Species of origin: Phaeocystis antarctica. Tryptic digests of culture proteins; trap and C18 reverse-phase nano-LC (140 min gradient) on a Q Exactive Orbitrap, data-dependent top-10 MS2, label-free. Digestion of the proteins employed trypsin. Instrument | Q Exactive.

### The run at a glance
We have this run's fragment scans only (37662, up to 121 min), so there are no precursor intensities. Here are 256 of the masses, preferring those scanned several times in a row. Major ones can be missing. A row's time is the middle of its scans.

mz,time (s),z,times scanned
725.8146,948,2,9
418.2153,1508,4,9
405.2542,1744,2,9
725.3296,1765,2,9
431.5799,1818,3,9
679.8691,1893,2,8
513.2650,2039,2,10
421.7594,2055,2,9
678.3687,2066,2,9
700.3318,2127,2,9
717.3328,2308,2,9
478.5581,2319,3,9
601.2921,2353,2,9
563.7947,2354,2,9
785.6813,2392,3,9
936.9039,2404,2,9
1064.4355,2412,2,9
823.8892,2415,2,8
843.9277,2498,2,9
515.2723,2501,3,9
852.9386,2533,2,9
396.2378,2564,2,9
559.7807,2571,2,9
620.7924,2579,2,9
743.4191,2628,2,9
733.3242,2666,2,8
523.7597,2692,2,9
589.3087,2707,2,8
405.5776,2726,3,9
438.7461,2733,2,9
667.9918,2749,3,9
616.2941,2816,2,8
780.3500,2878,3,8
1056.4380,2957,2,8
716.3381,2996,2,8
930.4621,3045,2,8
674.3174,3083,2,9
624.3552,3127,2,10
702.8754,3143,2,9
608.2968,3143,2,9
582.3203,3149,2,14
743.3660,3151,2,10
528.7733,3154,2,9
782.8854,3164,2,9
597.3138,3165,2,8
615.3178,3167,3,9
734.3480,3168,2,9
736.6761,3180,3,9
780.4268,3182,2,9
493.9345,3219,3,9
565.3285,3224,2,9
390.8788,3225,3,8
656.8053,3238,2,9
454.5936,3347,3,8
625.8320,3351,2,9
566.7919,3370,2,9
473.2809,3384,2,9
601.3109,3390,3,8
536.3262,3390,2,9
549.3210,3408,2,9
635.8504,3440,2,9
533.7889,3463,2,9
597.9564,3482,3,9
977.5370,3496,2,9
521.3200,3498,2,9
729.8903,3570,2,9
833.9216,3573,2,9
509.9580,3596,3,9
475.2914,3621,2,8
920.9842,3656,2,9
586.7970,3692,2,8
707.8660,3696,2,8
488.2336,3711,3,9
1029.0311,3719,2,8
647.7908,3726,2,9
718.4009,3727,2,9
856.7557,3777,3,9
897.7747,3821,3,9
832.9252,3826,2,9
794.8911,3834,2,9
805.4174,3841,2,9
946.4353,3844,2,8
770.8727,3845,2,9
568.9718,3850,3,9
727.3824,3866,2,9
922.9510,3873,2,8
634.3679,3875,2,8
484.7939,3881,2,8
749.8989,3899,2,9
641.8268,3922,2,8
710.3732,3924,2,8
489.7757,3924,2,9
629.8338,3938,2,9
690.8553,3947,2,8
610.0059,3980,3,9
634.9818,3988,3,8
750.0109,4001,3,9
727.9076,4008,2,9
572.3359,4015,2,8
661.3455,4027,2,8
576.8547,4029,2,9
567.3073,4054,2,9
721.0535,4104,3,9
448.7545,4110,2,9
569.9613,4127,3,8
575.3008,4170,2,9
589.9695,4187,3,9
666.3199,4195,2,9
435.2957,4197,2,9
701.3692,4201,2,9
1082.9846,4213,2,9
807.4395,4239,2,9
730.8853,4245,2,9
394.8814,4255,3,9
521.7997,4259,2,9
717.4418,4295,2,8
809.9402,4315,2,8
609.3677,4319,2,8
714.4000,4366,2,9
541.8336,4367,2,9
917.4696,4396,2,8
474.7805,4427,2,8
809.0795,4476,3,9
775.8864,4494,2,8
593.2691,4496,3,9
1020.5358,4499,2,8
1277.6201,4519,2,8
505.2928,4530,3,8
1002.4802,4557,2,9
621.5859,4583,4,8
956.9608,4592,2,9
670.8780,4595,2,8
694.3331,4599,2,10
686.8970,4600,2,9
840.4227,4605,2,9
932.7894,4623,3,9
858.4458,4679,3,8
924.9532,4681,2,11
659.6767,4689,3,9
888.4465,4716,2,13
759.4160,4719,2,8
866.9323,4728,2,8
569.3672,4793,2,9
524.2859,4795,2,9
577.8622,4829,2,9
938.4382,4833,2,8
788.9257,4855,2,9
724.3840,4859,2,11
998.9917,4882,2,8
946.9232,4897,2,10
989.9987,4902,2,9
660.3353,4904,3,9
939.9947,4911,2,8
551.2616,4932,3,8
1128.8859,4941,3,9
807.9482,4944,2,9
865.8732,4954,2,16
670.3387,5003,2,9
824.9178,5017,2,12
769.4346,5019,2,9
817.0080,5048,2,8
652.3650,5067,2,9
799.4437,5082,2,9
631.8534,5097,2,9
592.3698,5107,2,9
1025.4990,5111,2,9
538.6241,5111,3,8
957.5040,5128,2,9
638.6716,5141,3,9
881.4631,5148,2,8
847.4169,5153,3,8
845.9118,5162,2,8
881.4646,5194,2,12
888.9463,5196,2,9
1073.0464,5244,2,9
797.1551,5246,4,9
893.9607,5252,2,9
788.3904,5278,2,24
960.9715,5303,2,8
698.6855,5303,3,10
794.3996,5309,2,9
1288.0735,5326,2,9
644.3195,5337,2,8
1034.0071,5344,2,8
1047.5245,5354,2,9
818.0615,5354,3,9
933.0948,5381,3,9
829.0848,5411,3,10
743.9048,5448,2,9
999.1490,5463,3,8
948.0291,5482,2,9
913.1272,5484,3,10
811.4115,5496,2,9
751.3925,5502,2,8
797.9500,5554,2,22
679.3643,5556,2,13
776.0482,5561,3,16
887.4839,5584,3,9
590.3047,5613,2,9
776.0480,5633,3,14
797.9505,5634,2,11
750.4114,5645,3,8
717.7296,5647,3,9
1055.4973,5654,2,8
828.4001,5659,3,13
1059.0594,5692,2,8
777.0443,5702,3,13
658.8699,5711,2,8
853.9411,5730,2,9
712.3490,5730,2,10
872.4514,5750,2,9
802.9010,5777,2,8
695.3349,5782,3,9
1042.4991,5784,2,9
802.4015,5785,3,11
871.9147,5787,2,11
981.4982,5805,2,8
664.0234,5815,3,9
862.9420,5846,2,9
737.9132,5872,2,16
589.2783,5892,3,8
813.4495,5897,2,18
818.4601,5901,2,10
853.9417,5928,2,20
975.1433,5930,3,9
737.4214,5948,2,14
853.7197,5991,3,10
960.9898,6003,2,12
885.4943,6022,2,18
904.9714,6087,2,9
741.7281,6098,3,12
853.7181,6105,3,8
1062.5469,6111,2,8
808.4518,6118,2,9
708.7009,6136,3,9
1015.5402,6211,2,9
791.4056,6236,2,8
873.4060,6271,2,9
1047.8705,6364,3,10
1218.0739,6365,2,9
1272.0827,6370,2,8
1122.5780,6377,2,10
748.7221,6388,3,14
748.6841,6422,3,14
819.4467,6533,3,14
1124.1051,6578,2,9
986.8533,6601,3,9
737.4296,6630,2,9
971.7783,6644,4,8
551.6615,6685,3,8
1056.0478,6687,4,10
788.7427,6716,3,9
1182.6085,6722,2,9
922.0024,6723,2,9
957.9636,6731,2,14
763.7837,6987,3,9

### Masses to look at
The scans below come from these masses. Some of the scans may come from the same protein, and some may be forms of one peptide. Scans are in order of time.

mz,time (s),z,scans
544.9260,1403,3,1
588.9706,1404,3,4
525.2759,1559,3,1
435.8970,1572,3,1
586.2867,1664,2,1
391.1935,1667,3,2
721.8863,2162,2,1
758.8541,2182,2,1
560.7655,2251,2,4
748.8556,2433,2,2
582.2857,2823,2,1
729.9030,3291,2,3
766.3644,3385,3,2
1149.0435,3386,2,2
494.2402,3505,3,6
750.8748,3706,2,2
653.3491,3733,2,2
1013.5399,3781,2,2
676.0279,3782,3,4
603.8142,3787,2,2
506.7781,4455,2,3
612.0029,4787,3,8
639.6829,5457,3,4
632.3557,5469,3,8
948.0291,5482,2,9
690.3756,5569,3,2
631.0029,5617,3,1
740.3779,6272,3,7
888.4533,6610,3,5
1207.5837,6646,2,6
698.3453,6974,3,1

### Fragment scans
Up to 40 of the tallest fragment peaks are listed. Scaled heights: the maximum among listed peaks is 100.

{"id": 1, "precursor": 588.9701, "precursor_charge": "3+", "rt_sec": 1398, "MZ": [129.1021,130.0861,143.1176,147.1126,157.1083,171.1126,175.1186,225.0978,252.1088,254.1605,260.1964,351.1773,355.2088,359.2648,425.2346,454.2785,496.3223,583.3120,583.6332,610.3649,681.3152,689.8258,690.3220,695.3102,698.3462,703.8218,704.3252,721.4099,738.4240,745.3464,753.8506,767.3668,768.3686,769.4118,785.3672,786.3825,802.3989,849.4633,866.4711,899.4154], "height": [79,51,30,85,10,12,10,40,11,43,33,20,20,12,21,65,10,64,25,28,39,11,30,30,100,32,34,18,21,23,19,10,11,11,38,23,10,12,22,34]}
Assigned peaks: {"147.1126": "y1 +K", "260.1964": "y2 +L", "359.2648": "y3 +V", "496.3223": "y4 +H", "610.3649": "y5 +N", "738.4240": "y6 +Q", "254.1605": "b2 +RP", "355.2088": "b3 +T", "454.2785": "b4 +V", "698.3462": "b6 +ED", "899.4154": "b8 +SN", "703.8218": "b12 2+", "129.1021": "y1-H2O", "130.0861": "y1-NH3", "849.4633": "y7-NH3", "425.2346": "y7-NH3 2+", "681.3152": "b6-NH3", "767.3668": "b7-H2O", "695.3102": "b12-NH3 2+", "252.1088": "internal-NH", "351.1773": "internal-NHV", "704.3252": "b12 2+ isotope"}
Top candidate: RPTVEDSNQQNHVLK
Match confidence: high
Could also be: n/a
Source protein: Arf-GAP domain-containing protein (PANT1444_LOCUS21368, A0A7S0I5R3)

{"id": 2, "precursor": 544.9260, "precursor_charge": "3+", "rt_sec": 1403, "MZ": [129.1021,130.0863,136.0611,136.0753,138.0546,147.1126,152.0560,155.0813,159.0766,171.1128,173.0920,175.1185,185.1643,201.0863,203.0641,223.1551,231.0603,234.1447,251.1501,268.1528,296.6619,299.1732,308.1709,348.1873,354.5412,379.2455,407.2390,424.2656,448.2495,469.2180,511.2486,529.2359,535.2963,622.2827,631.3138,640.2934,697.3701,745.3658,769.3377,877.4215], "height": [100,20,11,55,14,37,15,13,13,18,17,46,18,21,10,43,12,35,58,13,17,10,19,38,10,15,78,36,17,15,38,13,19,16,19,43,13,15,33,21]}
Assigned peaks: {"147.1126": "y1 +K", "234.1447": "y2 +S", "348.1873": "y3 +N", "511.2486": "y4 +Y", "640.2934": "y5 +E", "769.3377": "y6 +E", "251.1501": "b2 +HL", "308.1709": "b3 +G", "407.2390": "b4 +V", "535.2963": "b5 +Q", "268.1528": "b5 2+", "296.6619": "b6 2+ +G", "129.1021": "y1-H2O", "130.0863": "y1-NH3", "622.2827": "y5-H2O", "745.3658": "b8-H2O", "223.1551": "a2", "379.2455": "a4", "171.1128": "internal-LG", "136.0753": "Imm-Y"}
Top candidate: HLGVQGGNTEEYNSK
Match confidence: high
Could also be: n/a
Source protein: Uncharacterized protein (PANT1444_LOCUS14920, A0A7S0EYT3)

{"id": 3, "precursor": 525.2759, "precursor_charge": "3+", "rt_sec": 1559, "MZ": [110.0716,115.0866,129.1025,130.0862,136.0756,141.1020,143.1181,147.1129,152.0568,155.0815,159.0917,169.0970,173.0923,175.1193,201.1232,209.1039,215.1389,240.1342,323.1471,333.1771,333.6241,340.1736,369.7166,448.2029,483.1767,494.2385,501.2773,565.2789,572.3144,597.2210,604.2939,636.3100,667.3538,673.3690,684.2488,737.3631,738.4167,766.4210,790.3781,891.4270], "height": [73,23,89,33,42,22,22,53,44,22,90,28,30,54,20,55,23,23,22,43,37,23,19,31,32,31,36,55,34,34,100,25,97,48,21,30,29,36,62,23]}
Assigned peaks: {"175.1193": "y1 +R", "494.2385": "y4 +TM[Oxidation]A", "565.2789": "y5 +A", "636.3100": "y6 +A", "737.3631": "y7 +T", "667.3538": "b6", "766.4210": "b7 +V", "501.2773": "y5-CH4SO", "572.3144": "y6-CH4SO", "673.3690": "y7-CH4SO", "201.1232": "a2"}
Top candidate: VERPGQVATAATM[Oxidation]AR
Match confidence: high
Could also be: n/a
Source protein: Phosphoribosyltransferase domain-containing protein (PANT1444_LOCUS8421, A0A7S0EHC0)

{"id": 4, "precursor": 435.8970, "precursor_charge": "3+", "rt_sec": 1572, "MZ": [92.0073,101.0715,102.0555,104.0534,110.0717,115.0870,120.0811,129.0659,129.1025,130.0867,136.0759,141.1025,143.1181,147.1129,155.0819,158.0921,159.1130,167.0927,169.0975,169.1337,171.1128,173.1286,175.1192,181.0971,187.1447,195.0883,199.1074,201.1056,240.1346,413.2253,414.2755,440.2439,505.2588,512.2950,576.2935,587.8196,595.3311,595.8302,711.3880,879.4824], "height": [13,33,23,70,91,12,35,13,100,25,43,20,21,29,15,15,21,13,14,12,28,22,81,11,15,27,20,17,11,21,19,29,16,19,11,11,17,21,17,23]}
Assigned peaks: {"175.1192": "y1 +R", "413.2253": "y3 +TH", "512.2950": "y4 +V", "711.3880": "y6 +AQ", "879.4824": "y8 +PA", "440.2439": "y8 2+", "587.8196": "y11 2+ +PPT", "158.0921": "y1-NH3", "201.1056": "a2", "240.1346": "internal-PAA", "101.0715": "Imm-Q", "104.0534": "Imm-M", "110.0717": "Imm-H"}
Top candidate: MPPTPAAQVTHR
Match confidence: high
Could also be: n/a
Source protein: UAS domain-containing protein (PANT1444_LOCUS3942, A0A7S0HA08)

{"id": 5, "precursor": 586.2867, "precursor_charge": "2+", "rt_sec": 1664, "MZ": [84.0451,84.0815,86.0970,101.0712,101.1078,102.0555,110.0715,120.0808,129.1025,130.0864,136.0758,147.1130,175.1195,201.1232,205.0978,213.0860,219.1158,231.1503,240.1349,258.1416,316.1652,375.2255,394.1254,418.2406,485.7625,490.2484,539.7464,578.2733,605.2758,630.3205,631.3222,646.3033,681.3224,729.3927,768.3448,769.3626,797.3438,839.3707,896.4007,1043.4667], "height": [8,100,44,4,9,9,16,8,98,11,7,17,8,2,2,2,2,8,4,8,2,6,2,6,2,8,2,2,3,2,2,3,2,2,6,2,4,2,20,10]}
Assigned peaks: {"147.1130": "y1 +K", "375.2255": "y3 +VE", "490.2484": "y4 +D", "605.2758": "y5 +D", "768.3448": "y6 +Y", "839.3707": "y7 +A", "1043.4667": "y9 +FG", "797.3438": "b7", "896.4007": "b8 +V", "129.1025": "y1-H2O", "130.0864": "y1-NH3", "258.1416": "y2-H2O", "316.1652": "b3-NH3", "101.1078": "a1", "394.1254": "internal-YDD", "84.0451": "Imm-E-H2O", "84.0815": "Imm-K-NH3", "102.0555": "Imm-E", "120.0808": "Imm-F", "136.0758": "Imm-Y"}
Top candidate: KFGAYDDVEK
Match confidence: high
Could also be: n/a
Source protein: Large ribosomal subunit protein uL4 C-terminal domain-containing protein (PANT1444_LOCUS7470, A0A7S0EDW9)

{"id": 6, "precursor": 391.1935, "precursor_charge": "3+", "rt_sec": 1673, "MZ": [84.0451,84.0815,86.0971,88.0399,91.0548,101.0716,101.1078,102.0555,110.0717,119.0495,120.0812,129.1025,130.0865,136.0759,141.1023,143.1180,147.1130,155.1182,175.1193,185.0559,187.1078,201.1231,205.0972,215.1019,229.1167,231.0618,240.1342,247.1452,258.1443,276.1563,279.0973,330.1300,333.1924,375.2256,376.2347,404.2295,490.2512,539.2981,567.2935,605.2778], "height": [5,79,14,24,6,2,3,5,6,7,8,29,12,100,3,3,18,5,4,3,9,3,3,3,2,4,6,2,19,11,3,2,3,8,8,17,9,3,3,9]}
Same neutral mass as scan 5, at another charge and at about the same time. The peaks in common include scan 5's y1, y3, y4 and y5.
Assigned peaks: {"147.1130": "y1 +K", "276.1563": "y2 +E", "375.2256": "y3 +V", "490.2512": "y4 +D", "605.2778": "y5 +D", "333.1924": "b3 +KFG", "404.2295": "b4 +A", "567.2935": "b5 +Y", "129.1025": "y1-H2O", "130.0865": "y1-NH3", "258.1443": "y2-H2O", "101.1078": "a1", "376.2347": "a4", "539.2981": "a5", "187.1078": "internal-DV-CO", "201.1231": "internal-VE-CO", "205.0972": "internal-FG", "215.1019": "internal-DV", "229.1167": "internal-VE", "231.0618": "internal-DD", "279.0973": "internal-YD", "330.1300": "internal-DDV", "84.0451": "Imm-E-H2O", "84.0815": "Imm-K-NH3", "88.0399": "Imm-D", "102.0555": "Imm-E", "120.0812": "Imm-F", "136.0759": "Imm-Y"}
Top candidate: KFGAYDDVEK
Match confidence: high
Could also be: n/a
Source protein: Large ribosomal subunit protein uL4 C-terminal domain-containing protein (PANT1444_LOCUS7470, A0A7S0EDW9)

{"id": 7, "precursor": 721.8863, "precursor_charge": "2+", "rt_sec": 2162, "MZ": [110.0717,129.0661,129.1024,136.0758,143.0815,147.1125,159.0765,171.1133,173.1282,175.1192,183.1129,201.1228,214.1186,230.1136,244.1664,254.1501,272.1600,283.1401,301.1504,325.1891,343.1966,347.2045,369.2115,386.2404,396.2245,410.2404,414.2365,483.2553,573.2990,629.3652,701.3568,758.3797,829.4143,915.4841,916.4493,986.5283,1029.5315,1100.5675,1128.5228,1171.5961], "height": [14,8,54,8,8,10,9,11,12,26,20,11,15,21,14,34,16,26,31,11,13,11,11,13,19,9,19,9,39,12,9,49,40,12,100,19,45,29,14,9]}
Assigned peaks: {"175.1192": "y1 +R", "347.2045": "y3 +AT", "573.2990": "y5 +PE", "701.3568": "y6 +Q", "758.3797": "y7 +G", "829.4143": "y8 +A", "916.4493": "y9 +S", "1029.5315": "y10 +L", "1100.5675": "y11 +A", "1171.5961": "y12 +A", "201.1228": "b2 +LS", "272.1600": "b3 +A", "343.1966": "b4 +A", "414.2365": "b5 +A", "183.1129": "b2-H2O", "254.1501": "b3-H2O", "325.1891": "b4-H2O", "396.2245": "b5-H2O", "173.1282": "a2", "244.1664": "a3", "386.2404": "a5", "129.0661": "internal-AG", "143.0815": "internal-AA", "159.0765": "internal-SA", "214.1186": "internal-AAA", "230.1136": "internal-SAA", "283.1401": "internal-GQP", "301.1504": "internal-SAAA"}
Top candidate: LSAAALSAGQPEATR
Match confidence: high
Could also be: n/a
Source protein: monogalactosyldiacylglycerol synthase (PANT1444_LOCUS1247, A0A7S0HC90)

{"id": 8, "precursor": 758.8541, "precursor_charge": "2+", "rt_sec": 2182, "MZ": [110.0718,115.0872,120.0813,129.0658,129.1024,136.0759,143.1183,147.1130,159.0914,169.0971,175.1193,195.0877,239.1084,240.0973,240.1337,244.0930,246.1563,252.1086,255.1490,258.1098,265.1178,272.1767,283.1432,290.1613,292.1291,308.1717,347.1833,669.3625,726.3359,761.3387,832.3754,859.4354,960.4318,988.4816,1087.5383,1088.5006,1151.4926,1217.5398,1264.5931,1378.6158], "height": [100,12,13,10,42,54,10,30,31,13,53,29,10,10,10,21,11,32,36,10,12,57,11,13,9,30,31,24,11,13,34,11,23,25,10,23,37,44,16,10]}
Assigned peaks: {"175.1193": "y1 +R", "246.1563": "y2 +A", "761.3387": "y6", "832.3754": "y7 +A", "960.4318": "y8 +Q", "1088.5006": "y9 +Q", "1217.5398": "y10 +E", "272.1767": "a2", "159.0914": "Imm-W"}
Top candidate: WLEQQAEQEEAR
Match confidence: high
Could also be: n/a
Source protein: Uncharacterized protein (PANT1444_LOCUS271, A0A7S0DV60)

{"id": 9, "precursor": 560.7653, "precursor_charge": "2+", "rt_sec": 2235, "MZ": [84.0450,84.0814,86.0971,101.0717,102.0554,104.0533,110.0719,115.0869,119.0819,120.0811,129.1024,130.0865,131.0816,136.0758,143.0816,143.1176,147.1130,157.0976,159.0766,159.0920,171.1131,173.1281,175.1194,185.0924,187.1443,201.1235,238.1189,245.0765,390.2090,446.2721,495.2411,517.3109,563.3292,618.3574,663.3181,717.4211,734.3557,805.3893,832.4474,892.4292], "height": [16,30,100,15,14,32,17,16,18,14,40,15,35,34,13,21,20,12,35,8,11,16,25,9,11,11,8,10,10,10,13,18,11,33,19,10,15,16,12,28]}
Assigned peaks: {"175.1194": "y1 +R", "390.2090": "y4 +GTG", "663.3181": "y6 +SW", "734.3557": "y7 +A", "805.3893": "y8 +A", "892.4292": "y9 +S", "495.2411": "y10 2+ +P", "104.0533": "Imm-M", "159.0920": "Imm-W"}
Top candidate: MPSAASWGTGR
Match confidence: high
Could also be: n/a
Source protein: Large ribosomal subunit protein uL4 C-terminal domain-containing protein (PANT1444_LOCUS7470, A0A7S0EDW9)

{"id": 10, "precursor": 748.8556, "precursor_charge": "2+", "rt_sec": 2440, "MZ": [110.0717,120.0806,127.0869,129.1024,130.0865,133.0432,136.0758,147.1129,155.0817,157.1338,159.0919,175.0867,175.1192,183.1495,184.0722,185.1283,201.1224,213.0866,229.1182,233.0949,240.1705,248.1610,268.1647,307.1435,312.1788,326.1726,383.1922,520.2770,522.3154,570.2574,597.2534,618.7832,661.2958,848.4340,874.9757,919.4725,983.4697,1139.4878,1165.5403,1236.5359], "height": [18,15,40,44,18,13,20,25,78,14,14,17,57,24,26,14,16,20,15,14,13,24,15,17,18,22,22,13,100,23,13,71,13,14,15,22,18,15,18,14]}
Assigned peaks: {"175.1192": "y1 +R", "312.1788": "y2 +H", "522.3154": "y4 +PI", "983.4697": "y8", "155.0817": "b2 +GP", "268.1647": "b3 +I", "383.1922": "b4 +D", "848.4340": "y7-CH4SO", "919.4725": "y8-CH4SO", "1165.5403": "y10-CH4SO", "127.0869": "a2", "240.1705": "a3", "326.1726": "internal-PID", "110.0717": "Imm-H"}
Top candidate: GPIDMAQM[Oxidation]DPIHR
Match confidence: fairly high
Could also be: n/a
Source protein: ATP synthase subunit beta (PANT1444_LOCUS20575, A0A7S0I4T9)

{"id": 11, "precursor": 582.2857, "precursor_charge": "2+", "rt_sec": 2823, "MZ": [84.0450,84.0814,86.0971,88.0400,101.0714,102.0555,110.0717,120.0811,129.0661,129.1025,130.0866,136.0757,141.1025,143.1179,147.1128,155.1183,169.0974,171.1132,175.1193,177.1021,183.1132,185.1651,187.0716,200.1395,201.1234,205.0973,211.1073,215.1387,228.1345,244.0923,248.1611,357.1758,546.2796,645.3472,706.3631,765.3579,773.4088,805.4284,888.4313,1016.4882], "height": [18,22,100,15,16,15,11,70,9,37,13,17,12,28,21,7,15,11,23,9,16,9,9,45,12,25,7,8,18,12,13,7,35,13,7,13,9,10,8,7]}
Assigned peaks: {"175.1193": "y1 +R", "546.2796": "y4 +GQW", "645.3472": "y5 +V", "773.4088": "y6 +Q", "888.4313": "y7 +D", "1016.4882": "y9 +GA", "205.0973": "b2 +FG", "177.1021": "a2", "244.0923": "internal-GAD", "84.0450": "Imm-Q-NH3", "88.0400": "Imm-D", "101.0714": "Imm-Q", "120.0811": "Imm-F"}
Top candidate: FGADQVGQWR
Match confidence: high
Could also be: n/a
Source protein: phosphoglycerate mutase (2,3-diphosphoglycerate-dependent) (PANT1444_LOCUS13684, A0A7S0EZ83)

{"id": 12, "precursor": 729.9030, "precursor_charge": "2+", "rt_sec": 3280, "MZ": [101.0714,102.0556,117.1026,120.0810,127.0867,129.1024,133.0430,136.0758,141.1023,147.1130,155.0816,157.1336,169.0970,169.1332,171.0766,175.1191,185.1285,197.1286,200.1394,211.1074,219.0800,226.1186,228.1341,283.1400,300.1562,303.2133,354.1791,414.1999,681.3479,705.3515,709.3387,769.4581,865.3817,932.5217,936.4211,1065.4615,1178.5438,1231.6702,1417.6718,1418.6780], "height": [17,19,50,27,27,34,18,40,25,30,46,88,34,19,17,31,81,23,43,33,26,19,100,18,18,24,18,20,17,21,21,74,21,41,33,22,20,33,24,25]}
Assigned peaks: {"147.1130": "y1 +K", "769.4581": "y8", "932.5217": "y9 +Y", "1231.6702": "y12 +ADI", "228.1341": "b2 +VQ", "414.1999": "b4 +AD", "129.1024": "y1-H2O", "211.1074": "b2-NH3", "200.1394": "a2", "283.1400": "internal-PNA", "300.1562": "internal-ADI", "354.1791": "internal-PNAA", "101.0714": "Imm-Q", "136.0758": "Imm-Y"}
Top candidate: VQADIYPNAAVGLK
Match confidence: fairly high
Could also be: n/a
Source protein: Mitochondrial carrier protein (PANT1444_LOCUS5115, A0A7S0E9M4)

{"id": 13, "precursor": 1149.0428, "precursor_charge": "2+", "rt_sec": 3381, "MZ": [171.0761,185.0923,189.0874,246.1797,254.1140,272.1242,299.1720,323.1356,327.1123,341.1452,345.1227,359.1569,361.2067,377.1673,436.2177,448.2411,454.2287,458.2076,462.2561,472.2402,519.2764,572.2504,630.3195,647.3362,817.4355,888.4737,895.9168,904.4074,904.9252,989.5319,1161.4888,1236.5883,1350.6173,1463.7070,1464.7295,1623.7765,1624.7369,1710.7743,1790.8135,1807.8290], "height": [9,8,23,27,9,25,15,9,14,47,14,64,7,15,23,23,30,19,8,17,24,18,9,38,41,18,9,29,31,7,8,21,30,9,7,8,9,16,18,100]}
Assigned peaks: {"246.1797": "y2 +VK", "361.2067": "y3 +D", "448.2411": "y4 +S", "519.2764": "y5 +A", "647.3362": "y6 +Q", "817.4355": "y8 +GI", "888.4737": "y9 +A", "989.5319": "y10 +T", "1236.5883": "y12 +SC[Carbamidomethyl]", "1350.6173": "y13 +N", "1463.7070": "y14 +L", "1623.7765": "y15 +C[Carbamidomethyl]", "1710.7743": "y16 +S", "1807.8290": "y17 +P", "904.4074": "y17 2+", "189.0874": "b2 +ST", "377.1673": "b4 +TS", "630.3195": "y6-NH3", "1790.8135": "y17-NH3", "895.9168": "y17-NH3 2+", "171.0761": "b2-H2O", "272.1242": "b3-H2O", "359.1569": "b4-H2O", "472.2402": "b5-H2O", "185.0923": "internal-PS", "299.1720": "internal-GIQ", "327.1123": "internal-PSC[Carbamidomethyl]-H2O", "345.1227": "internal-PSC[Carbamidomethyl]", "458.2076": "internal-LPSC[Carbamidomethyl]", "572.2504": "internal-PSC[Carbamidomethyl]LN"}
Top candidate: STTSLPSC[Carbamidomethyl]LNSC[Carbamidomethyl]TAGIQASDVK
Match confidence: high
Could also be: n/a
Source protein: Uncharacterized protein (PANT1444_LOCUS2734, A0A7S0HEA5)

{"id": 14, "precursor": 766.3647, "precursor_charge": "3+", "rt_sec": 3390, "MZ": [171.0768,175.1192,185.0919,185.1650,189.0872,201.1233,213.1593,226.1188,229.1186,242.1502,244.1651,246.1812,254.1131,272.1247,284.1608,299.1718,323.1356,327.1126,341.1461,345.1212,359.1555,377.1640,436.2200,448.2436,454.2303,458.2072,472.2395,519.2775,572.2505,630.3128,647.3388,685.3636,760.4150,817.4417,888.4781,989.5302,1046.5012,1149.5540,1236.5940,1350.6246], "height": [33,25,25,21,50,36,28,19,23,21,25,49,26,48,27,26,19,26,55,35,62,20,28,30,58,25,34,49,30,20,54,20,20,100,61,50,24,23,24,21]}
Same neutral mass as scan 13, in a different charge state and at about the same time. Recurring here: scan 13's y4, y5, y6, y8, y9, y10, y12 and y13.
Assigned peaks: {"246.1812": "y2 +VK", "448.2436": "y4 +SD", "519.2775": "y5 +A", "647.3388": "y6 +Q", "760.4150": "y7 +I", "817.4417": "y8 +G", "888.4781": "y9 +A", "989.5302": "y10 +T", "1149.5540": "y11 +C[Carbamidomethyl]", "1236.5940": "y12 +S", "1350.6246": "y13 +N", "189.0872": "b2 +ST", "377.1640": "b4 +TS", "630.3128": "y6-NH3", "1046.5012": "y20-NH3 2+", "171.0768": "b2-H2O", "272.1247": "b3-H2O", "359.1555": "b4-H2O", "472.2395": "b5-H2O", "185.0919": "internal-PS", "201.1233": "internal-SL", "242.1502": "internal-IQ", "299.1718": "internal-GIQ", "327.1126": "internal-PSC[Carbamidomethyl]-H2O", "345.1212": "internal-PSC[Carbamidomethyl]", "458.2072": "internal-LPSC[Carbamidomethyl]", "572.2505": "internal-PSC[Carbamidomethyl]LN"}
Top candidate: STTSLPSC[Carbamidomethyl]LNSC[Carbamidomethyl]TAGIQASDVK
Match confidence: high
Could also be: n/a
Source protein: Uncharacterized protein (PANT1444_LOCUS2734, A0A7S0HEA5)

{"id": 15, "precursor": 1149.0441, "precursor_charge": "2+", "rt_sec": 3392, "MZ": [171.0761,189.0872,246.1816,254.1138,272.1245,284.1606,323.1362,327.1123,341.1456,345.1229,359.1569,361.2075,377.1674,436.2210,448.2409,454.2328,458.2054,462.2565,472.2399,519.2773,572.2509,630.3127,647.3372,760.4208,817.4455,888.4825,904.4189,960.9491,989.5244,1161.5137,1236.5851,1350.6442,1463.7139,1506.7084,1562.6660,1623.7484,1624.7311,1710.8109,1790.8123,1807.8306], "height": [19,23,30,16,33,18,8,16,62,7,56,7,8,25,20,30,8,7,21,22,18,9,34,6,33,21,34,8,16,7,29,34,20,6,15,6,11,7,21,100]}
Same neutral mass as scan 14, in a different charge state and at about the same time. Shared peaks include scan 14's y5, y6, y7, y8, y9, y10, y12 and y13.
Assigned peaks: {"246.1816": "y2 +VK", "361.2075": "y3 +D", "448.2409": "y4 +S", "519.2773": "y5 +A", "647.3372": "y6 +Q", "760.4208": "y7 +I", "817.4455": "y8 +G", "888.4825": "y9 +A", "989.5244": "y10 +T", "1236.5851": "y12 +SC[Carbamidomethyl]", "1350.6442": "y13 +N", "1463.7139": "y14 +L", "1623.7484": "y15 +C[Carbamidomethyl]", "1807.8306": "y17 +PS", "904.4189": "y17 2+", "189.0872": "b2 +ST", "377.1674": "b4 +TS", "630.3127": "y6-NH3", "1790.8123": "y17-NH3", "171.0761": "b2-H2O", "272.1245": "b3-H2O", "359.1569": "b4-H2O", "472.2399": "b5-H2O", "327.1123": "internal-PSC[Carbamidomethyl]-H2O", "345.1229": "internal-PSC[Carbamidomethyl]", "458.2054": "internal-LPSC[Carbamidomethyl]", "572.2509": "internal-PSC[Carbamidomethyl]LN"}
Top candidate: STTSLPSC[Carbamidomethyl]LNSC[Carbamidomethyl]TAGIQASDVK
Match confidence: high
Could also be: n/a
Source protein: Uncharacterized protein (PANT1444_LOCUS2734, A0A7S0HEA5)

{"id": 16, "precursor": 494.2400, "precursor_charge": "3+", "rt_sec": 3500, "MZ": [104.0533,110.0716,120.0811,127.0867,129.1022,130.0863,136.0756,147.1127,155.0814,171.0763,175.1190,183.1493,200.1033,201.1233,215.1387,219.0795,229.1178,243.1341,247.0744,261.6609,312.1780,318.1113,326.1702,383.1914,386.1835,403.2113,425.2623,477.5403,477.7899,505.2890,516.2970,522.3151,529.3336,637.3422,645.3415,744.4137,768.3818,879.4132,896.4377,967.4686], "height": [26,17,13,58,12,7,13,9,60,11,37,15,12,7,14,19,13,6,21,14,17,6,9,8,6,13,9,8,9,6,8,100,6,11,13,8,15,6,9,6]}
Against scan 10, this peptide measures about 16.00 Da lighter. Recurring here: that scan's b2, b4, y1, y2 and y4. Moved by the same mass: scan 10's y8 to 967.4686.
Assigned peaks: {"175.1190": "y1 +R", "312.1780": "y2 +H", "425.2623": "y3 +I", "522.3151": "y4 +P", "261.6609": "y4 2+", "637.3422": "y5 +D", "768.3818": "y6 +M", "896.4377": "y7 +Q", "967.4686": "y8 +A", "155.0814": "b2 +GP", "383.1914": "b4 +ID", "505.2890": "y4-NH3", "879.4132": "y7-NH3", "127.0867": "a2", "200.1033": "internal-AQ", "201.1233": "internal-ID-CO", "219.0795": "internal-DM-CO", "229.1178": "internal-ID", "247.0744": "internal-DM", "318.1113": "internal-DMA", "326.1702": "internal-PID", "104.0533": "Imm-M", "110.0716": "Imm-H"}
Top candidate: GPIDMAQMDPIHR
Match confidence: high
Could also be: n/a
Source protein: ATP synthase subunit beta (PANT1444_LOCUS20575, A0A7S0I4T9)

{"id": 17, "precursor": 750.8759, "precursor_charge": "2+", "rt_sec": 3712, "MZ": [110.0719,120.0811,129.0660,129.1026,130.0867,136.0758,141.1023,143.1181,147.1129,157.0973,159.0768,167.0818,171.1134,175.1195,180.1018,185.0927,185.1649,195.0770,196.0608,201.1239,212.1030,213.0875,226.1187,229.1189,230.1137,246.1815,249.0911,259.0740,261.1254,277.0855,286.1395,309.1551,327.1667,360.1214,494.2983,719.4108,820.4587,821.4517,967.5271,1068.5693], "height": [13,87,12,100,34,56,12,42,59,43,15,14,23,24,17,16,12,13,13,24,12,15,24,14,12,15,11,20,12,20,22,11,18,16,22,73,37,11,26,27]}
Assigned peaks: {"147.1129": "y1 +K", "246.1815": "y2 +V", "494.2983": "y4 +TF", "719.4108": "y6 +PQ", "820.4587": "y7 +T", "967.5271": "y8 +F", "1068.5693": "y9 +T", "157.0973": "b2 +GV", "286.1395": "b3 +E", "130.0867": "y1-NH3", "129.1026": "a2", "201.1239": "internal-VE-CO", "212.1030": "internal-QT-H2O", "226.1187": "internal-PQ", "229.1189": "internal-VE", "230.1137": "internal-QT", "249.0911": "internal-M[Oxidation]T", "259.0740": "internal-EM[Oxidation]-H2O", "277.0855": "internal-EM[Oxidation]", "309.1551": "internal-TPQ-H2O", "327.1667": "internal-TPQ", "120.0811": "Imm-F"}
Top candidate: GVEM[Oxidation]TFTPQTFVK
Match confidence: high
Could also be: n/a
Source protein: Mitochondrial carrier protein (PANT1444_LOCUS5115, A0A7S0E9M4)

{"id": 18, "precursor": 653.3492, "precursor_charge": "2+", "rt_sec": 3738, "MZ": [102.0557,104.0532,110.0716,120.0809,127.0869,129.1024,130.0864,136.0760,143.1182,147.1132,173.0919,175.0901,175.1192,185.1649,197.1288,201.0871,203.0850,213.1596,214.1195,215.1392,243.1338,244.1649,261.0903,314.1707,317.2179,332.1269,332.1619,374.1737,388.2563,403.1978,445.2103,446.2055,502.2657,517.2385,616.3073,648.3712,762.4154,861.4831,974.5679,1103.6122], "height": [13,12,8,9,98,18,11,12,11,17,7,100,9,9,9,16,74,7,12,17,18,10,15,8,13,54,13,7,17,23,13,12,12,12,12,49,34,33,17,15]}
Assigned peaks: {"147.1132": "y1 +K", "317.2179": "y3 +AV", "388.2563": "y4 +A", "648.3712": "y6 +PY", "762.4154": "y7 +N", "861.4831": "y8 +V", "974.5679": "y9 +L", "1103.6122": "y10 +E", "203.0850": "b2 +AM", "332.1269": "b3 +E", "445.2103": "b4 +L", "129.1024": "y1-H2O", "130.0864": "y1-NH3", "175.0901": "a2", "185.1649": "internal-LV-CO", "213.1596": "internal-LV", "214.1195": "internal-VN", "215.1392": "internal-EL-CO", "243.1338": "internal-EL", "261.0903": "internal-ME", "332.1619": "internal-PYA", "374.1737": "internal-MEL", "403.1978": "internal-PYAA", "446.2055": "internal-NPYA", "502.2657": "internal-PYAAV", "102.0557": "Imm-E", "104.0532": "Imm-M", "136.0760": "Imm-Y"}
Top candidate: AMELVNPYAAVK
Match confidence: high
Could also be: n/a
Source protein: Large ribosomal subunit protein uL4 C-terminal domain-containing protein (PANT1444_LOCUS7470, A0A7S0EDW9)

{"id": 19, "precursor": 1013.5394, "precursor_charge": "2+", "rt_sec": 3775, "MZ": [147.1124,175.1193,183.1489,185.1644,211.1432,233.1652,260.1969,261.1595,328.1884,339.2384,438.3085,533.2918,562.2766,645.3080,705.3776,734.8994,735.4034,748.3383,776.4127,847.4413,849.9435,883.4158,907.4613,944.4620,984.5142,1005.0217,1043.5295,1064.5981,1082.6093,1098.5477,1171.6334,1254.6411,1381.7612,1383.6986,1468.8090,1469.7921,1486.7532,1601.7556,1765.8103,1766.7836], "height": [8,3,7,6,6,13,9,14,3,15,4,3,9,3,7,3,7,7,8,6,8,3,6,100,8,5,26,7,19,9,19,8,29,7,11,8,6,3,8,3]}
Assigned peaks: {"175.1193": "y1 +R", "562.2766": "y5", "748.3383": "y7 +GE", "944.4620": "y9 +PV", "1043.5295": "y10 +V", "1171.6334": "y11 +K", "1381.7612": "y13 +PI", "1468.8090": "y14 +S", "734.8994": "y14 2+", "849.9435": "y16 2+ +TE", "907.4613": "y17 2+ +D", "328.1884": "b3 +VLD", "645.3080": "b6 +TES", "1082.6093": "b10", "1064.5981": "b10-H2O", "533.2918": "b10-NH3 2+", "185.1644": "a2", "1005.0217": "precursor-NH3 2+", "183.1489": "internal-PI-CO", "211.1432": "internal-PI", "339.2384": "internal-PIK", "438.3085": "internal-PIKV"}
Top candidate: VLDTESPIKVPVGEGC[Carbamidomethyl]LGR
Match confidence: high
Could also be: n/a
Source protein: ATP synthase subunit beta (PANT1444_LOCUS20575, A0A7S0I4T9)
Probable second peptide in the scan: FLYSMEGVNHAAATSGEIK [z=2] - y1 147.1124, y2 260.1969, b2 261.1595, y7 705.3776, y8 776.4127, y10 984.5142, y11 1098.5477, y13 1254.6411, y16 1601.7556

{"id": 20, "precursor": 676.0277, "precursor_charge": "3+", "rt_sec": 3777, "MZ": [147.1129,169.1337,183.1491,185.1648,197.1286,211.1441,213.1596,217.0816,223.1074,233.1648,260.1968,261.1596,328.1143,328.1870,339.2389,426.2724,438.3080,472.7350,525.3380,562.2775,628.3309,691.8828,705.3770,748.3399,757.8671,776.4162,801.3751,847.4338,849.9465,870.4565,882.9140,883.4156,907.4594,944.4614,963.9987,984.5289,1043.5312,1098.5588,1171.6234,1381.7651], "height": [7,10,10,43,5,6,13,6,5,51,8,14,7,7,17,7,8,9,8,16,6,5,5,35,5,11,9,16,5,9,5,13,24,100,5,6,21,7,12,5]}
The same neutral mass as scan 19, in a different charge state and at about the same time. Shared peaks include scan 19's y5, y7, y9, y10, y11, y13, y16 2+ and y17 2+.
Assigned peaks: {"562.2775": "y5", "748.3399": "y7 +GE", "944.4614": "y9 +PV", "472.7350": "y9 2+", "1043.5312": "y10 +V", "1171.6234": "y11 +K", "1381.7651": "y13 +PI", "849.9465": "y16 2+ +TES", "907.4594": "y17 2+ +D", "963.9987": "y18 2+ +L", "213.1596": "b2 +VL", "328.1870": "b3 +D", "185.1648": "a2", "169.1337": "internal-VP-CO", "183.1491": "internal-PI-CO", "197.1286": "internal-VP", "211.1441": "internal-PI", "217.0816": "internal-DT", "339.2389": "internal-PIK", "426.2724": "internal-SPIK", "438.3080": "internal-PIKV"}
Top candidate: VLDTESPIKVPVGEGC[Carbamidomethyl]LGR
Match confidence: high
Could also be: n/a
Source protein: ATP synthase subunit beta (PANT1444_LOCUS20575, A0A7S0I4T9)

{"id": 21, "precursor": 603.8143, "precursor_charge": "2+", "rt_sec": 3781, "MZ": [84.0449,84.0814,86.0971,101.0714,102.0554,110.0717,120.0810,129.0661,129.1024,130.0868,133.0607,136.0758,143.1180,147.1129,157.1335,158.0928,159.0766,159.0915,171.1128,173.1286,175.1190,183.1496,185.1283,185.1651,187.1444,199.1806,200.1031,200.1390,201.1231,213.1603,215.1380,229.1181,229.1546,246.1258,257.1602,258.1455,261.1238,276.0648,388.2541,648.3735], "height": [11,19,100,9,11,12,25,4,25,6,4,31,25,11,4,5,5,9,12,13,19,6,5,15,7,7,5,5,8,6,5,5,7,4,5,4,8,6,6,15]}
Assigned peaks: {"147.1129": "y1 +K", "388.2541": "y3 +LQ", "648.3735": "y5 +PY", "171.1128": "b2 +GL", "129.1024": "y1-H2O", "130.0868": "y1-NH3", "257.1602": "y2-H2O", "143.1180": "a2", "258.1455": "a3", "201.1231": "internal-LD-CO", "229.1181": "internal-LD", "261.1238": "internal-PY", "276.0648": "internal-DC[Carbamidomethyl]", "84.0449": "Imm-Q-NH3", "84.0814": "Imm-K-NH3", "86.0971": "Imm-L/I", "101.0714": "Imm-Q", "136.0758": "Imm-Y"}
Top candidate: GLDC[Carbamidomethyl]IPYLQK
Match confidence: fairly high
Could also be: n/a
Source protein: Uncharacterized protein (PANT1444_LOCUS2734, A0A7S0HEA5)

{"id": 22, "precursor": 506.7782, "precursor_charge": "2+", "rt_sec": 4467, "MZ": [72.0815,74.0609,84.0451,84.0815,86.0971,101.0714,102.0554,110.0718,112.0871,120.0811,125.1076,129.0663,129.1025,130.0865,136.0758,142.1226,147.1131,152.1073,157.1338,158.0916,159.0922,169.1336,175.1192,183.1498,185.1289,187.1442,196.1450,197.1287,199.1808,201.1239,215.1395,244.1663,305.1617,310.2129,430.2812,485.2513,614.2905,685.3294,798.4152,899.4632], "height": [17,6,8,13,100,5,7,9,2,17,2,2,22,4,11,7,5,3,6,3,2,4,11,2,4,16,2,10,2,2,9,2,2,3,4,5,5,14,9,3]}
Assigned peaks: {"175.1192": "y1 +R", "485.2513": "y3 +YF", "614.2905": "y4 +E", "685.3294": "y5 +A", "798.4152": "y6 +I", "899.4632": "y7 +T", "215.1395": "b2 +LT", "158.0916": "y1-NH3", "305.1617": "y2-NH3", "197.1287": "b2-H2O", "310.2129": "b3-H2O", "187.1442": "a2", "157.1338": "internal-IA-CO", "185.1289": "internal-IA", "74.0609": "Imm-T", "84.0451": "Imm-E-H2O", "86.0971": "Imm-L/I", "102.0554": "Imm-E", "112.0871": "Imm-R-NH3", "120.0811": "Imm-F", "136.0758": "Imm-Y"}
Top candidate: LTIAEYFR
Match confidence: high
Could also be: n/a
Source protein: ATP synthase subunit beta (PANT1444_LOCUS20575, A0A7S0I4T9)

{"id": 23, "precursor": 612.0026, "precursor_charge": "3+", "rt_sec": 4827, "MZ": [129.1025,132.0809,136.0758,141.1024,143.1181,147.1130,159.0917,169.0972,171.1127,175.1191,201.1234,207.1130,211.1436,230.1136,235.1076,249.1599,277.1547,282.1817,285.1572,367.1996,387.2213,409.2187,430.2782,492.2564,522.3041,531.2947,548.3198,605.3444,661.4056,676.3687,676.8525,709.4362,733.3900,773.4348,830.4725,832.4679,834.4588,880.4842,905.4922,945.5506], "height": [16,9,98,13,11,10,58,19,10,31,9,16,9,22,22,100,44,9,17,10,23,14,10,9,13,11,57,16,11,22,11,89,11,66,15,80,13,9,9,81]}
Assigned peaks: {"175.1191": "y1 +R", "492.2564": "y4 +VM[Oxidation]A", "605.3444": "y5 +L", "773.4348": "y7 +PA", "387.2213": "y7 2+", "235.1076": "b2 +YA", "733.3900": "b8", "709.4362": "y7-CH4SO", "207.1130": "a2", "230.1136": "internal-AAS", "282.1817": "internal-PAL", "136.0758": "Imm-Y"}
Top candidate: YAVASGLAASAVPALVM[Oxidation]AR
Match confidence: fairly high
Could also be: n/a
Source protein: Large ribosomal subunit protein uL4 C-terminal domain-containing protein (PANT1444_LOCUS7470, A0A7S0EDW9)

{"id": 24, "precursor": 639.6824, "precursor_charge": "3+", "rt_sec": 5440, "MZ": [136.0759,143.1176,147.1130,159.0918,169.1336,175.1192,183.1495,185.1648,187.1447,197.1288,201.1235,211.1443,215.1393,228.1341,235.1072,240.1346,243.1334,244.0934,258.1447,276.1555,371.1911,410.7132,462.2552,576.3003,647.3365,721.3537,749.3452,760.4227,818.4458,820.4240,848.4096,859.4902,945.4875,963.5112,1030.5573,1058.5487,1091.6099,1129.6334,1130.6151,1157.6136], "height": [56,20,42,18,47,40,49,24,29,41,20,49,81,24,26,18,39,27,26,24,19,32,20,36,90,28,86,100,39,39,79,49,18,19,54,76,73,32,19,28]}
Assigned peaks: {"147.1130": "y1 +K", "276.1555": "y2 +E", "462.2552": "y4 +SV", "576.3003": "y5 +N", "647.3365": "y6 +A", "760.4227": "y7 +L", "859.4902": "y8 +V", "243.1334": "b2 +IE", "371.1911": "b3 +Q", "749.3452": "b6 +LNE[Cation:Na]", "848.4096": "b7 +V", "1058.5487": "b9 +PL", "1157.6136": "b10 +V", "258.1447": "y2-H2O", "215.1393": "a2", "721.3537": "a6", "1030.5573": "a9", "169.1336": "internal-VP-CO", "183.1495": "internal-PL-CO", "197.1288": "internal-VP", "211.1443": "internal-PL", "228.1341": "internal-LN"}
Top candidate: IEQLNEVPLVLANSVEK and a sodium ion in place of a proton (+21.982 Da), position not fixed by the fragments
Match confidence: fairly high
Could also be: n/a
Source protein: Large ribosomal subunit protein uL4 C-terminal domain-containing protein (PANT1444_LOCUS7470, A0A7S0EDW9)

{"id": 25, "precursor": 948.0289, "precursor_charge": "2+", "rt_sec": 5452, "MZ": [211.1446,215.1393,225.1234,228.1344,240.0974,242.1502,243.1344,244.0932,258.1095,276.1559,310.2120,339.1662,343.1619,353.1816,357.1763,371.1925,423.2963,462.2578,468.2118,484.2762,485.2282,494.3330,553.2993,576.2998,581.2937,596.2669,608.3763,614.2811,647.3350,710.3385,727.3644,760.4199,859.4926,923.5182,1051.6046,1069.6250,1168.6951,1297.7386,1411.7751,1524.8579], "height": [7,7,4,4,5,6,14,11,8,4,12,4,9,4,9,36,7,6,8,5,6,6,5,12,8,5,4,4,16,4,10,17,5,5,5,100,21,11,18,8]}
Against scan 24, the neutral mass is about 21.98 Da lighter. The peaks in common include scan 24's b2, b3, y2, y4, y5, y6, y7 and y8. Moved by the same mass: scan 24's b6 to 727.3644.
Assigned peaks: {"276.1559": "y2 +EK", "462.2578": "y4 +SV", "576.2998": "y5 +N", "647.3350": "y6 +A", "760.4199": "y7 +L", "859.4926": "y8 +V", "1069.6250": "y10 +PL", "1168.6951": "y11 +V", "1297.7386": "y12 +E", "1411.7751": "y13 +N", "1524.8579": "y14 +L", "243.1344": "b2 +IE", "371.1925": "b3 +Q", "484.2762": "b4 +L", "727.3644": "b6 +NE", "225.1234": "b2-H2O", "353.1816": "b3-H2O", "581.2937": "b5-NH3", "710.3385": "b6-NH3", "215.1393": "a2", "211.1446": "internal-PL", "228.1344": "internal-LN", "240.0974": "internal-EQ-H2O", "242.1502": "internal-QL", "244.0932": "internal-NE", "258.1095": "internal-EQ", "310.2120": "internal-VPL", "339.1662": "internal-LNE-H2O", "343.1619": "internal-NEV", "357.1763": "internal-LNE", "423.2963": "internal-PLVL", "494.3330": "internal-PLVLA", "608.3763": "internal-PLVLAN"}
Top candidate: IEQLNEVPLVLANSVEK
Match confidence: high
Could also be: n/a
Source protein: Large ribosomal subunit protein uL4 C-terminal domain-containing protein (PANT1444_LOCUS7470, A0A7S0EDW9)

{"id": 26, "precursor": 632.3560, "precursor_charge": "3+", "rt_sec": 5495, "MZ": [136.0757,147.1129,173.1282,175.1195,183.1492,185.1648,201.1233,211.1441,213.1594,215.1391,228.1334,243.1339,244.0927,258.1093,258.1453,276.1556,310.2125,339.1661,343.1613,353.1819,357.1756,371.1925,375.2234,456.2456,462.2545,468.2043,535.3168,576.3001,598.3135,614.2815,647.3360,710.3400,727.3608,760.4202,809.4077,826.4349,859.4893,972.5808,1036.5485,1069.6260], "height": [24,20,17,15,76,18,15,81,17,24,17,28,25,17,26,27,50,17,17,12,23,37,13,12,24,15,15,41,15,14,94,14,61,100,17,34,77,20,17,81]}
Same neutral mass as scan 25, in a different charge state. The peaks in common include that scan's b6, y2, y4, y5, y6, y7, y8 and y10.
Assigned peaks: {"147.1129": "y1 +K", "276.1556": "y2 +E", "375.2234": "y3 +V", "462.2545": "y4 +S", "576.3001": "y5 +N", "647.3360": "y6 +A", "760.4202": "y7 +L", "859.4893": "y8 +V", "972.5808": "y9 +L", "1069.6260": "y10 +P", "535.3168": "y10 2+", "243.1339": "b2 +IE", "371.1925": "b3 +Q", "598.3135": "b5 +LN", "727.3608": "b6 +E", "826.4349": "b7 +V", "258.1453": "y2-H2O", "353.1819": "b3-H2O", "710.3400": "b6-NH3", "809.4077": "b7-NH3", "215.1391": "a2", "183.1492": "internal-PL-CO", "185.1648": "internal-LV-CO", "211.1441": "internal-PL", "213.1594": "internal-LV", "228.1334": "internal-LN", "244.0927": "internal-NE", "258.1093": "internal-EQ", "310.2125": "internal-VPL", "339.1661": "internal-LNE-H2O", "343.1613": "internal-NEV", "357.1756": "internal-LNE", "456.2456": "internal-LNEV"}
Top candidate: IEQLNEVPLVLANSVEK
Match confidence: high
Could also be: n/a
Source protein: Large ribosomal subunit protein uL4 C-terminal domain-containing protein (PANT1444_LOCUS7470, A0A7S0EDW9)

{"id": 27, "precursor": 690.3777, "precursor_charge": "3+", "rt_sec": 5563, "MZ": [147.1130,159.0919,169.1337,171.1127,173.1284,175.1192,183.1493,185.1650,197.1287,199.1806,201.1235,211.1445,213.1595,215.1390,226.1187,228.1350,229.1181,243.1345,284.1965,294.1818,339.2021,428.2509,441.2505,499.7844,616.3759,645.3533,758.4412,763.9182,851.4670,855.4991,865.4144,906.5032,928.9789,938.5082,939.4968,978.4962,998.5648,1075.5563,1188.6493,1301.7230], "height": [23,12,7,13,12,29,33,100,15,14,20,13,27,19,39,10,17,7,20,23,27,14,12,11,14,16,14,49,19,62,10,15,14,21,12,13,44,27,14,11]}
Assigned peaks: {"147.1130": "y1 +K", "294.1818": "y2 +F", "441.2505": "y3 +F", "851.4670": "y7", "938.5082": "y8 +S", "1075.5563": "y9 +H", "1188.6493": "y10 +L", "1301.7230": "y11 +L", "763.9182": "y13 2+ +PQ", "928.9789": "y16 2+ +DSQ", "213.1595": "b2 +LV", "185.1650": "a2", "215.1390": "internal-EL-CO", "226.1187": "internal-QP", "243.1345": "internal-EL", "339.2021": "internal-PQL"}
Top candidate: LVDSQPQLLHSPELAFFK
Match confidence: high
Could also be: n/a
Source protein: Hsp70-interacting protein N-terminal domain-containing protein (PANT1444_LOCUS15880, A0A7S0F189)

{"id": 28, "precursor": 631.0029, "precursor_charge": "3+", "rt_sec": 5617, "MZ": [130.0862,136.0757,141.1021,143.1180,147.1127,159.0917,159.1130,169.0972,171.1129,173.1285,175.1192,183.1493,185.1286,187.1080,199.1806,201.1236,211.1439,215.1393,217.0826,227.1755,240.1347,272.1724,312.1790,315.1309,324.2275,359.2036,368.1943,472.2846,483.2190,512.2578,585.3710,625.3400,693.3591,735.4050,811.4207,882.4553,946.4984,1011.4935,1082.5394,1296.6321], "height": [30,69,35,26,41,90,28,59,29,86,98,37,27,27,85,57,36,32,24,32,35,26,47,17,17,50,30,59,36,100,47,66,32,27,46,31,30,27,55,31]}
Assigned peaks: {"175.1192": "y1 +R", "312.1790": "y2 +H", "512.2578": "y4 +AE", "625.3400": "y5 +I", "811.4207": "y6 +W", "882.4553": "y7 +A", "1011.4935": "y8 +E", "1082.5394": "y9 +A", "1296.6321": "y11 +DV", "227.1755": "b2 +LL", "324.2275": "b3 +P", "199.1806": "a2", "141.1021": "internal-PA-CO", "143.1180": "internal-VA-CO", "169.0972": "internal-PA", "171.1129": "internal-VA", "183.1493": "internal-LP-CO", "185.1286": "internal-IA", "211.1439": "internal-LP", "240.1347": "internal-PAA", "315.1309": "internal-AQD", "368.1943": "internal-PAAQ", "483.2190": "internal-PAAQD", "159.0917": "Imm-W"}
Top candidate: LLPAAQDVAEAWIAEHR at M+1
Match confidence: high
Could also be: n/a
Source protein: K Homology domain-containing protein (PANT1444_LOCUS12008, A0A7S0ESZ3)

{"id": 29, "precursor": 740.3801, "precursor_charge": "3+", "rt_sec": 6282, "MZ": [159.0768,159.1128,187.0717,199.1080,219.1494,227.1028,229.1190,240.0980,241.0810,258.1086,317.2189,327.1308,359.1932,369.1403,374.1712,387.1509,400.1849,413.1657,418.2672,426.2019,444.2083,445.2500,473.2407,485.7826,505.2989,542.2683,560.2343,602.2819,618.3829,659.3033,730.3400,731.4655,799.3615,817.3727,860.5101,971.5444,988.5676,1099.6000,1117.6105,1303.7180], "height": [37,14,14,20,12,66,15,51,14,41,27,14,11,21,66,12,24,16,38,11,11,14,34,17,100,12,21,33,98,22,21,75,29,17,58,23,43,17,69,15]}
Assigned peaks: {"317.2189": "y3 +GIK", "159.1128": "y3 2+", "418.2672": "y4 +T", "505.2989": "y5 +S", "618.3829": "y6 +L", "731.4655": "y7 +I", "860.5101": "y8 +E", "988.5676": "y9 +Q", "1117.6105": "y10 +E", "1303.7180": "y12 +SV", "187.0717": "b2 +DA", "413.1657": "b4 +PE", "560.2343": "b5 +F", "659.3033": "b6 +V", "971.5444": "y9-NH3", "485.7826": "y9-H2O 2+", "1099.6000": "y10-H2O", "159.0768": "a2", "199.1080": "internal-PE-CO", "227.1028": "internal-PE", "229.1190": "internal-VE", "240.0980": "internal-EQ-H2O", "258.1086": "internal-EQ", "359.1932": "internal-LSTG", "369.1403": "internal-EQE-H2O", "374.1712": "internal-PEF", "387.1509": "internal-EQE", "444.2083": "internal-VEQS", "473.2407": "internal-PEFV", "602.2819": "internal-PEFVE", "730.3400": "internal-PEFVEQ"}
Top candidate: DAPEFVEQSVEQEILSTGIK
Match confidence: fairly high
Could also be: n/a
Source protein: ATP synthase subunit beta (PANT1444_LOCUS20575, A0A7S0I4T9)

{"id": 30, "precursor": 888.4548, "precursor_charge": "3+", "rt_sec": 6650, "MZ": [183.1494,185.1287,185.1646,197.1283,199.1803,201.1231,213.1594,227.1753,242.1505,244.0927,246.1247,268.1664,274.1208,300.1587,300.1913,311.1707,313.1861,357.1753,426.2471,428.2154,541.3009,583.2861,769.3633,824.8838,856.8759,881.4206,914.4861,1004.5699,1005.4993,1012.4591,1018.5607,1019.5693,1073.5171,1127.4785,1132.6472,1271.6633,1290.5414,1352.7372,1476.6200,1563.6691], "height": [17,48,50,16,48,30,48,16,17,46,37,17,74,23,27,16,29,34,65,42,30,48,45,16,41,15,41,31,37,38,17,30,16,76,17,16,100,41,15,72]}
Assigned peaks: {"856.8759": "y15 2+", "1005.4993": "y18 2+ +AIL", "185.1287": "b2 +AL", "313.1861": "b3 +Q", "428.2154": "b4 +D", "541.3009": "b5 +I", "824.8838": "y15-CH4SO 2+"}
Top candidate: ALQDIIAILGM[Oxidation]DELSEDDKMTVAR
Match confidence: low
Could also be: ALQDIIAILGMDELSEDDKM[Oxidation]TVAR (low)
Localization is not certain.
Source protein: ATP synthase subunit beta (PANT1444_LOCUS20575, A0A7S0I4T9)

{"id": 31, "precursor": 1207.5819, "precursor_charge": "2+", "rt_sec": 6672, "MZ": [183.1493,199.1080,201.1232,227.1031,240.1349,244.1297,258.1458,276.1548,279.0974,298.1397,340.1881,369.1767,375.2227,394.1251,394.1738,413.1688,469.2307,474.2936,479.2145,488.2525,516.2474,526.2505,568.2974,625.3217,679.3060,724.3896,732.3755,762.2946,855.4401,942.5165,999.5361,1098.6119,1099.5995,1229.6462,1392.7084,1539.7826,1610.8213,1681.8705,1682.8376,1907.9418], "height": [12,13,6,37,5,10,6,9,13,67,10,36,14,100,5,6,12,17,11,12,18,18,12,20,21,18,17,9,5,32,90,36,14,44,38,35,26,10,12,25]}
Assigned peaks: {"276.1548": "y2 +EK", "375.2227": "y3 +V", "474.2936": "y4 +V", "732.3755": "y6 +EE", "942.5165": "y8 +PI", "999.5361": "y9 +G", "1098.6119": "y10 +V", "1229.6462": "y11 +M", "1392.7084": "y12 +Y", "1539.7826": "y13 +F", "1610.8213": "y14 +A", "1681.8705": "y15 +A", "1907.9418": "y17 +PE", "279.0974": "b2 +YD", "394.1251": "b3 +D", "258.1458": "y2-H2O", "199.1080": "internal-PE-CO", "227.1031": "internal-PE", "298.1397": "internal-PEA", "340.1881": "internal-LPE", "369.1767": "internal-PEAA", "469.2307": "internal-PIEE", "516.2474": "internal-PEAAF", "568.2974": "internal-PIEEV", "679.3060": "internal-PEAAFY"}
Top candidate: YDDLPEAAFYMVGPIEEVVEK
Match confidence: high
Could also be: n/a
Source protein: ATP synthase subunit beta (PANT1444_LOCUS20575, A0A7S0I4T9)

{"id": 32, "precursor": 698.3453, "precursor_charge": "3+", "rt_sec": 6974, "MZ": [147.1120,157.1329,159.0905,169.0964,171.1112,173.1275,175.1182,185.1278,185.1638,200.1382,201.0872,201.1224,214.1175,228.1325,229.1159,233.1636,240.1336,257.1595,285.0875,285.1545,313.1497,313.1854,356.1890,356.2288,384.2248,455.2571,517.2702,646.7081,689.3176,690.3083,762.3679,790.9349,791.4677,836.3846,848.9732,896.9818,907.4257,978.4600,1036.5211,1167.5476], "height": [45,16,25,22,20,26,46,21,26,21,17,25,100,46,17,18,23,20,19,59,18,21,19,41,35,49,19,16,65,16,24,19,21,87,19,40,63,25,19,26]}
Assigned peaks: {"147.1120": "y1 +K", "517.2702": "y5", "689.3176": "y7 +GD", "836.3846": "y8 +F", "907.4257": "y9 +A", "978.4600": "y10 +A", "214.1175": "b3 +AAA", "285.1545": "b4 +A", "384.2248": "b5 +V", "455.2571": "b6 +A", "200.1382": "y2-H2O", "201.1224": "y2-NH3", "257.1595": "a4", "356.2288": "a5", "171.1112": "internal-AV", "313.1854": "internal-AAAV"}
Top candidate: AAAAVAAASATASTAAFGDNNAAK
Match confidence: fairly high
Could also be: n/a
Source protein: Uncharacterized protein (PANT1444_LOCUS8028, A0A7S0EFG4)

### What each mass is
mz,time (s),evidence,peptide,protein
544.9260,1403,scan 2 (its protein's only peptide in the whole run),HLGVQGGNTEEYNSK,Uncharacterized protein (A0A7S0EYT3) (rests on one peptide)
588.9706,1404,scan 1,RPTVEDSNQQNHVLK,Arf-GAP domain-containing protein (A0A7S0I5R3)
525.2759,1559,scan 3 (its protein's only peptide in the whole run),VERPGQVATAATM[Oxidation]AR,Phosphoribosyltransferase domain-containing protein (A0A7S0EHC0) (rests on one peptide)
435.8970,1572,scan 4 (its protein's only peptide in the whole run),MPPTPAAQVTHR,UAS domain-containing protein (A0A7S0HA08) (rests on one peptide)
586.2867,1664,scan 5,KFGAYDDVEK,Large ribosomal subunit protein uL4 C-terminal domain-containing protein (A0A7S0EDW9)
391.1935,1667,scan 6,KFGAYDDVEK,Large ribosomal subunit protein uL4 C-terminal domain-containing protein (A0A7S0EDW9)
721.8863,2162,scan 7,LSAAALSAGQPEATR,monogalactosyldiacylglycerol synthase (A0A7S0HC90)
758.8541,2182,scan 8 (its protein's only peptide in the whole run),WLEQQAEQEEAR,Uncharacterized protein (A0A7S0DV60) (rests on one peptide)
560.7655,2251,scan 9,MPSAASWGTGR,Large ribosomal subunit protein uL4 C-terminal domain-containing protein (A0A7S0EDW9)
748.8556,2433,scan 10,GPIDMAQM[Oxidation]DPIHR,ATP synthase subunit beta (A0A7S0I4T9)
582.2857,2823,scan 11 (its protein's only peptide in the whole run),FGADQVGQWR,"phosphoglycerate mutase (2,3-diphosphoglycerate-dependent) (A0A7S0EZ83) (rests on one peptide)"
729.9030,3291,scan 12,VQADIYPNAAVGLK,Mitochondrial carrier protein (A0A7S0E9M4)
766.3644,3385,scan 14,STTSLPSC[Carbamidomethyl]LNSC[Carbamidomethyl]TAGIQASDVK,Uncharacterized protein (A0A7S0HEA5)
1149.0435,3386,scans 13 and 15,STTSLPSC[Carbamidomethyl]LNSC[Carbamidomethyl]TAGIQASDVK,Uncharacterized protein (A0A7S0HEA5)
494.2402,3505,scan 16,GPIDMAQMDPIHR,ATP synthase subunit beta (A0A7S0I4T9)
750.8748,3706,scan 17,GVEM[Oxidation]TFTPQTFVK,Mitochondrial carrier protein (A0A7S0E9M4)
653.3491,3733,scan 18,AMELVNPYAAVK,Large ribosomal subunit protein uL4 C-terminal domain-containing protein (A0A7S0EDW9)
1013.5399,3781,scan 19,VLDTESPIKVPVGEGC[Carbamidomethyl]LGR,ATP synthase subunit beta (A0A7S0I4T9)
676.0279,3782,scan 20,VLDTESPIKVPVGEGC[Carbamidomethyl]LGR,ATP synthase subunit beta (A0A7S0I4T9)
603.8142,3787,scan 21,GLDC[Carbamidomethyl]IPYLQK,Uncharacterized protein (A0A7S0HEA5)
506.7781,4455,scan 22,LTIAEYFR,ATP synthase subunit beta (A0A7S0I4T9)
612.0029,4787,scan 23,YAVASGLAASAVPALVM[Oxidation]AR,Large ribosomal subunit protein uL4 C-terminal domain-containing protein (A0A7S0EDW9)
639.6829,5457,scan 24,IEQLNEVPLVLANSVEK with a sodium ion in place of a proton (+21.982 Da); the site is not settled,Large ribosomal subunit protein uL4 C-terminal domain-containing protein (A0A7S0EDW9)
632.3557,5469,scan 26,IEQLNEVPLVLANSVEK,Large ribosomal subunit protein uL4 C-terminal domain-containing protein (A0A7S0EDW9)
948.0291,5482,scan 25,IEQLNEVPLVLANSVEK,Large ribosomal subunit protein uL4 C-terminal domain-containing protein (A0A7S0EDW9)
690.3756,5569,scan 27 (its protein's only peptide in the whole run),LVDSQPQLLHSPELAFFK,Hsp70-interacting protein N-terminal domain-containing protein (A0A7S0F189) (rests on one peptide)
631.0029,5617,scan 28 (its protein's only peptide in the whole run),LLPAAQDVAEAWIAEHR at M+1,K Homology domain-containing protein (A0A7S0ESZ3) (rests on one peptide)
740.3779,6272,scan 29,DAPEFVEQSVEQEILSTGIK,ATP synthase subunit beta (A0A7S0I4T9)
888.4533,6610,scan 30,ALQDIIAILGM[Oxidation]DELSEDDKMTVAR (site uncertain),ATP synthase subunit beta (A0A7S0I4T9)
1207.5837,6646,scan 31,YDDLPEAAFYMVGPIEEVVEK,ATP synthase subunit beta (A0A7S0I4T9)
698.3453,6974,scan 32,AAAAVAAASATASTAAFGDNNAAK,Uncharacterized protein (A0A7S0EFG4)

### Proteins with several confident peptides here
- Scans 5, 6, 9, 18, 23, 24, 25 and 26: 5 peptides of Large ribosomal subunit protein uL4 C-terminal domain-containing protein (PANT1444_LOCUS7470, A0A7S0EDW9). These scans cover residues 59-69, 120-138, 142-158, 171-180 and 326-337 of its 387 residues.
- Scans 10, 16, 19, 20, 22, 29, 30 and 31: 6 peptides of ATP synthase subunit beta (PANT1444_LOCUS20575, A0A7S0I4T9). These scans cover residues 93-111, 124-156, 254-261, 400-423 and 466-486 of its 499 residues.
- Scans 12 and 17: 2 peptides of Mitochondrial carrier protein (PANT1444_LOCUS5115, A0A7S0E9M4). These scans cover residues 73-85 and 148-161 of its 305 residues.
- Scans 13, 14, 15 and 21: 2 peptides of Uncharacterized protein (PANT1444_LOCUS2734, A0A7S0HEA5). These scans cover residues 240-249 and 519-540 of its 680 residues.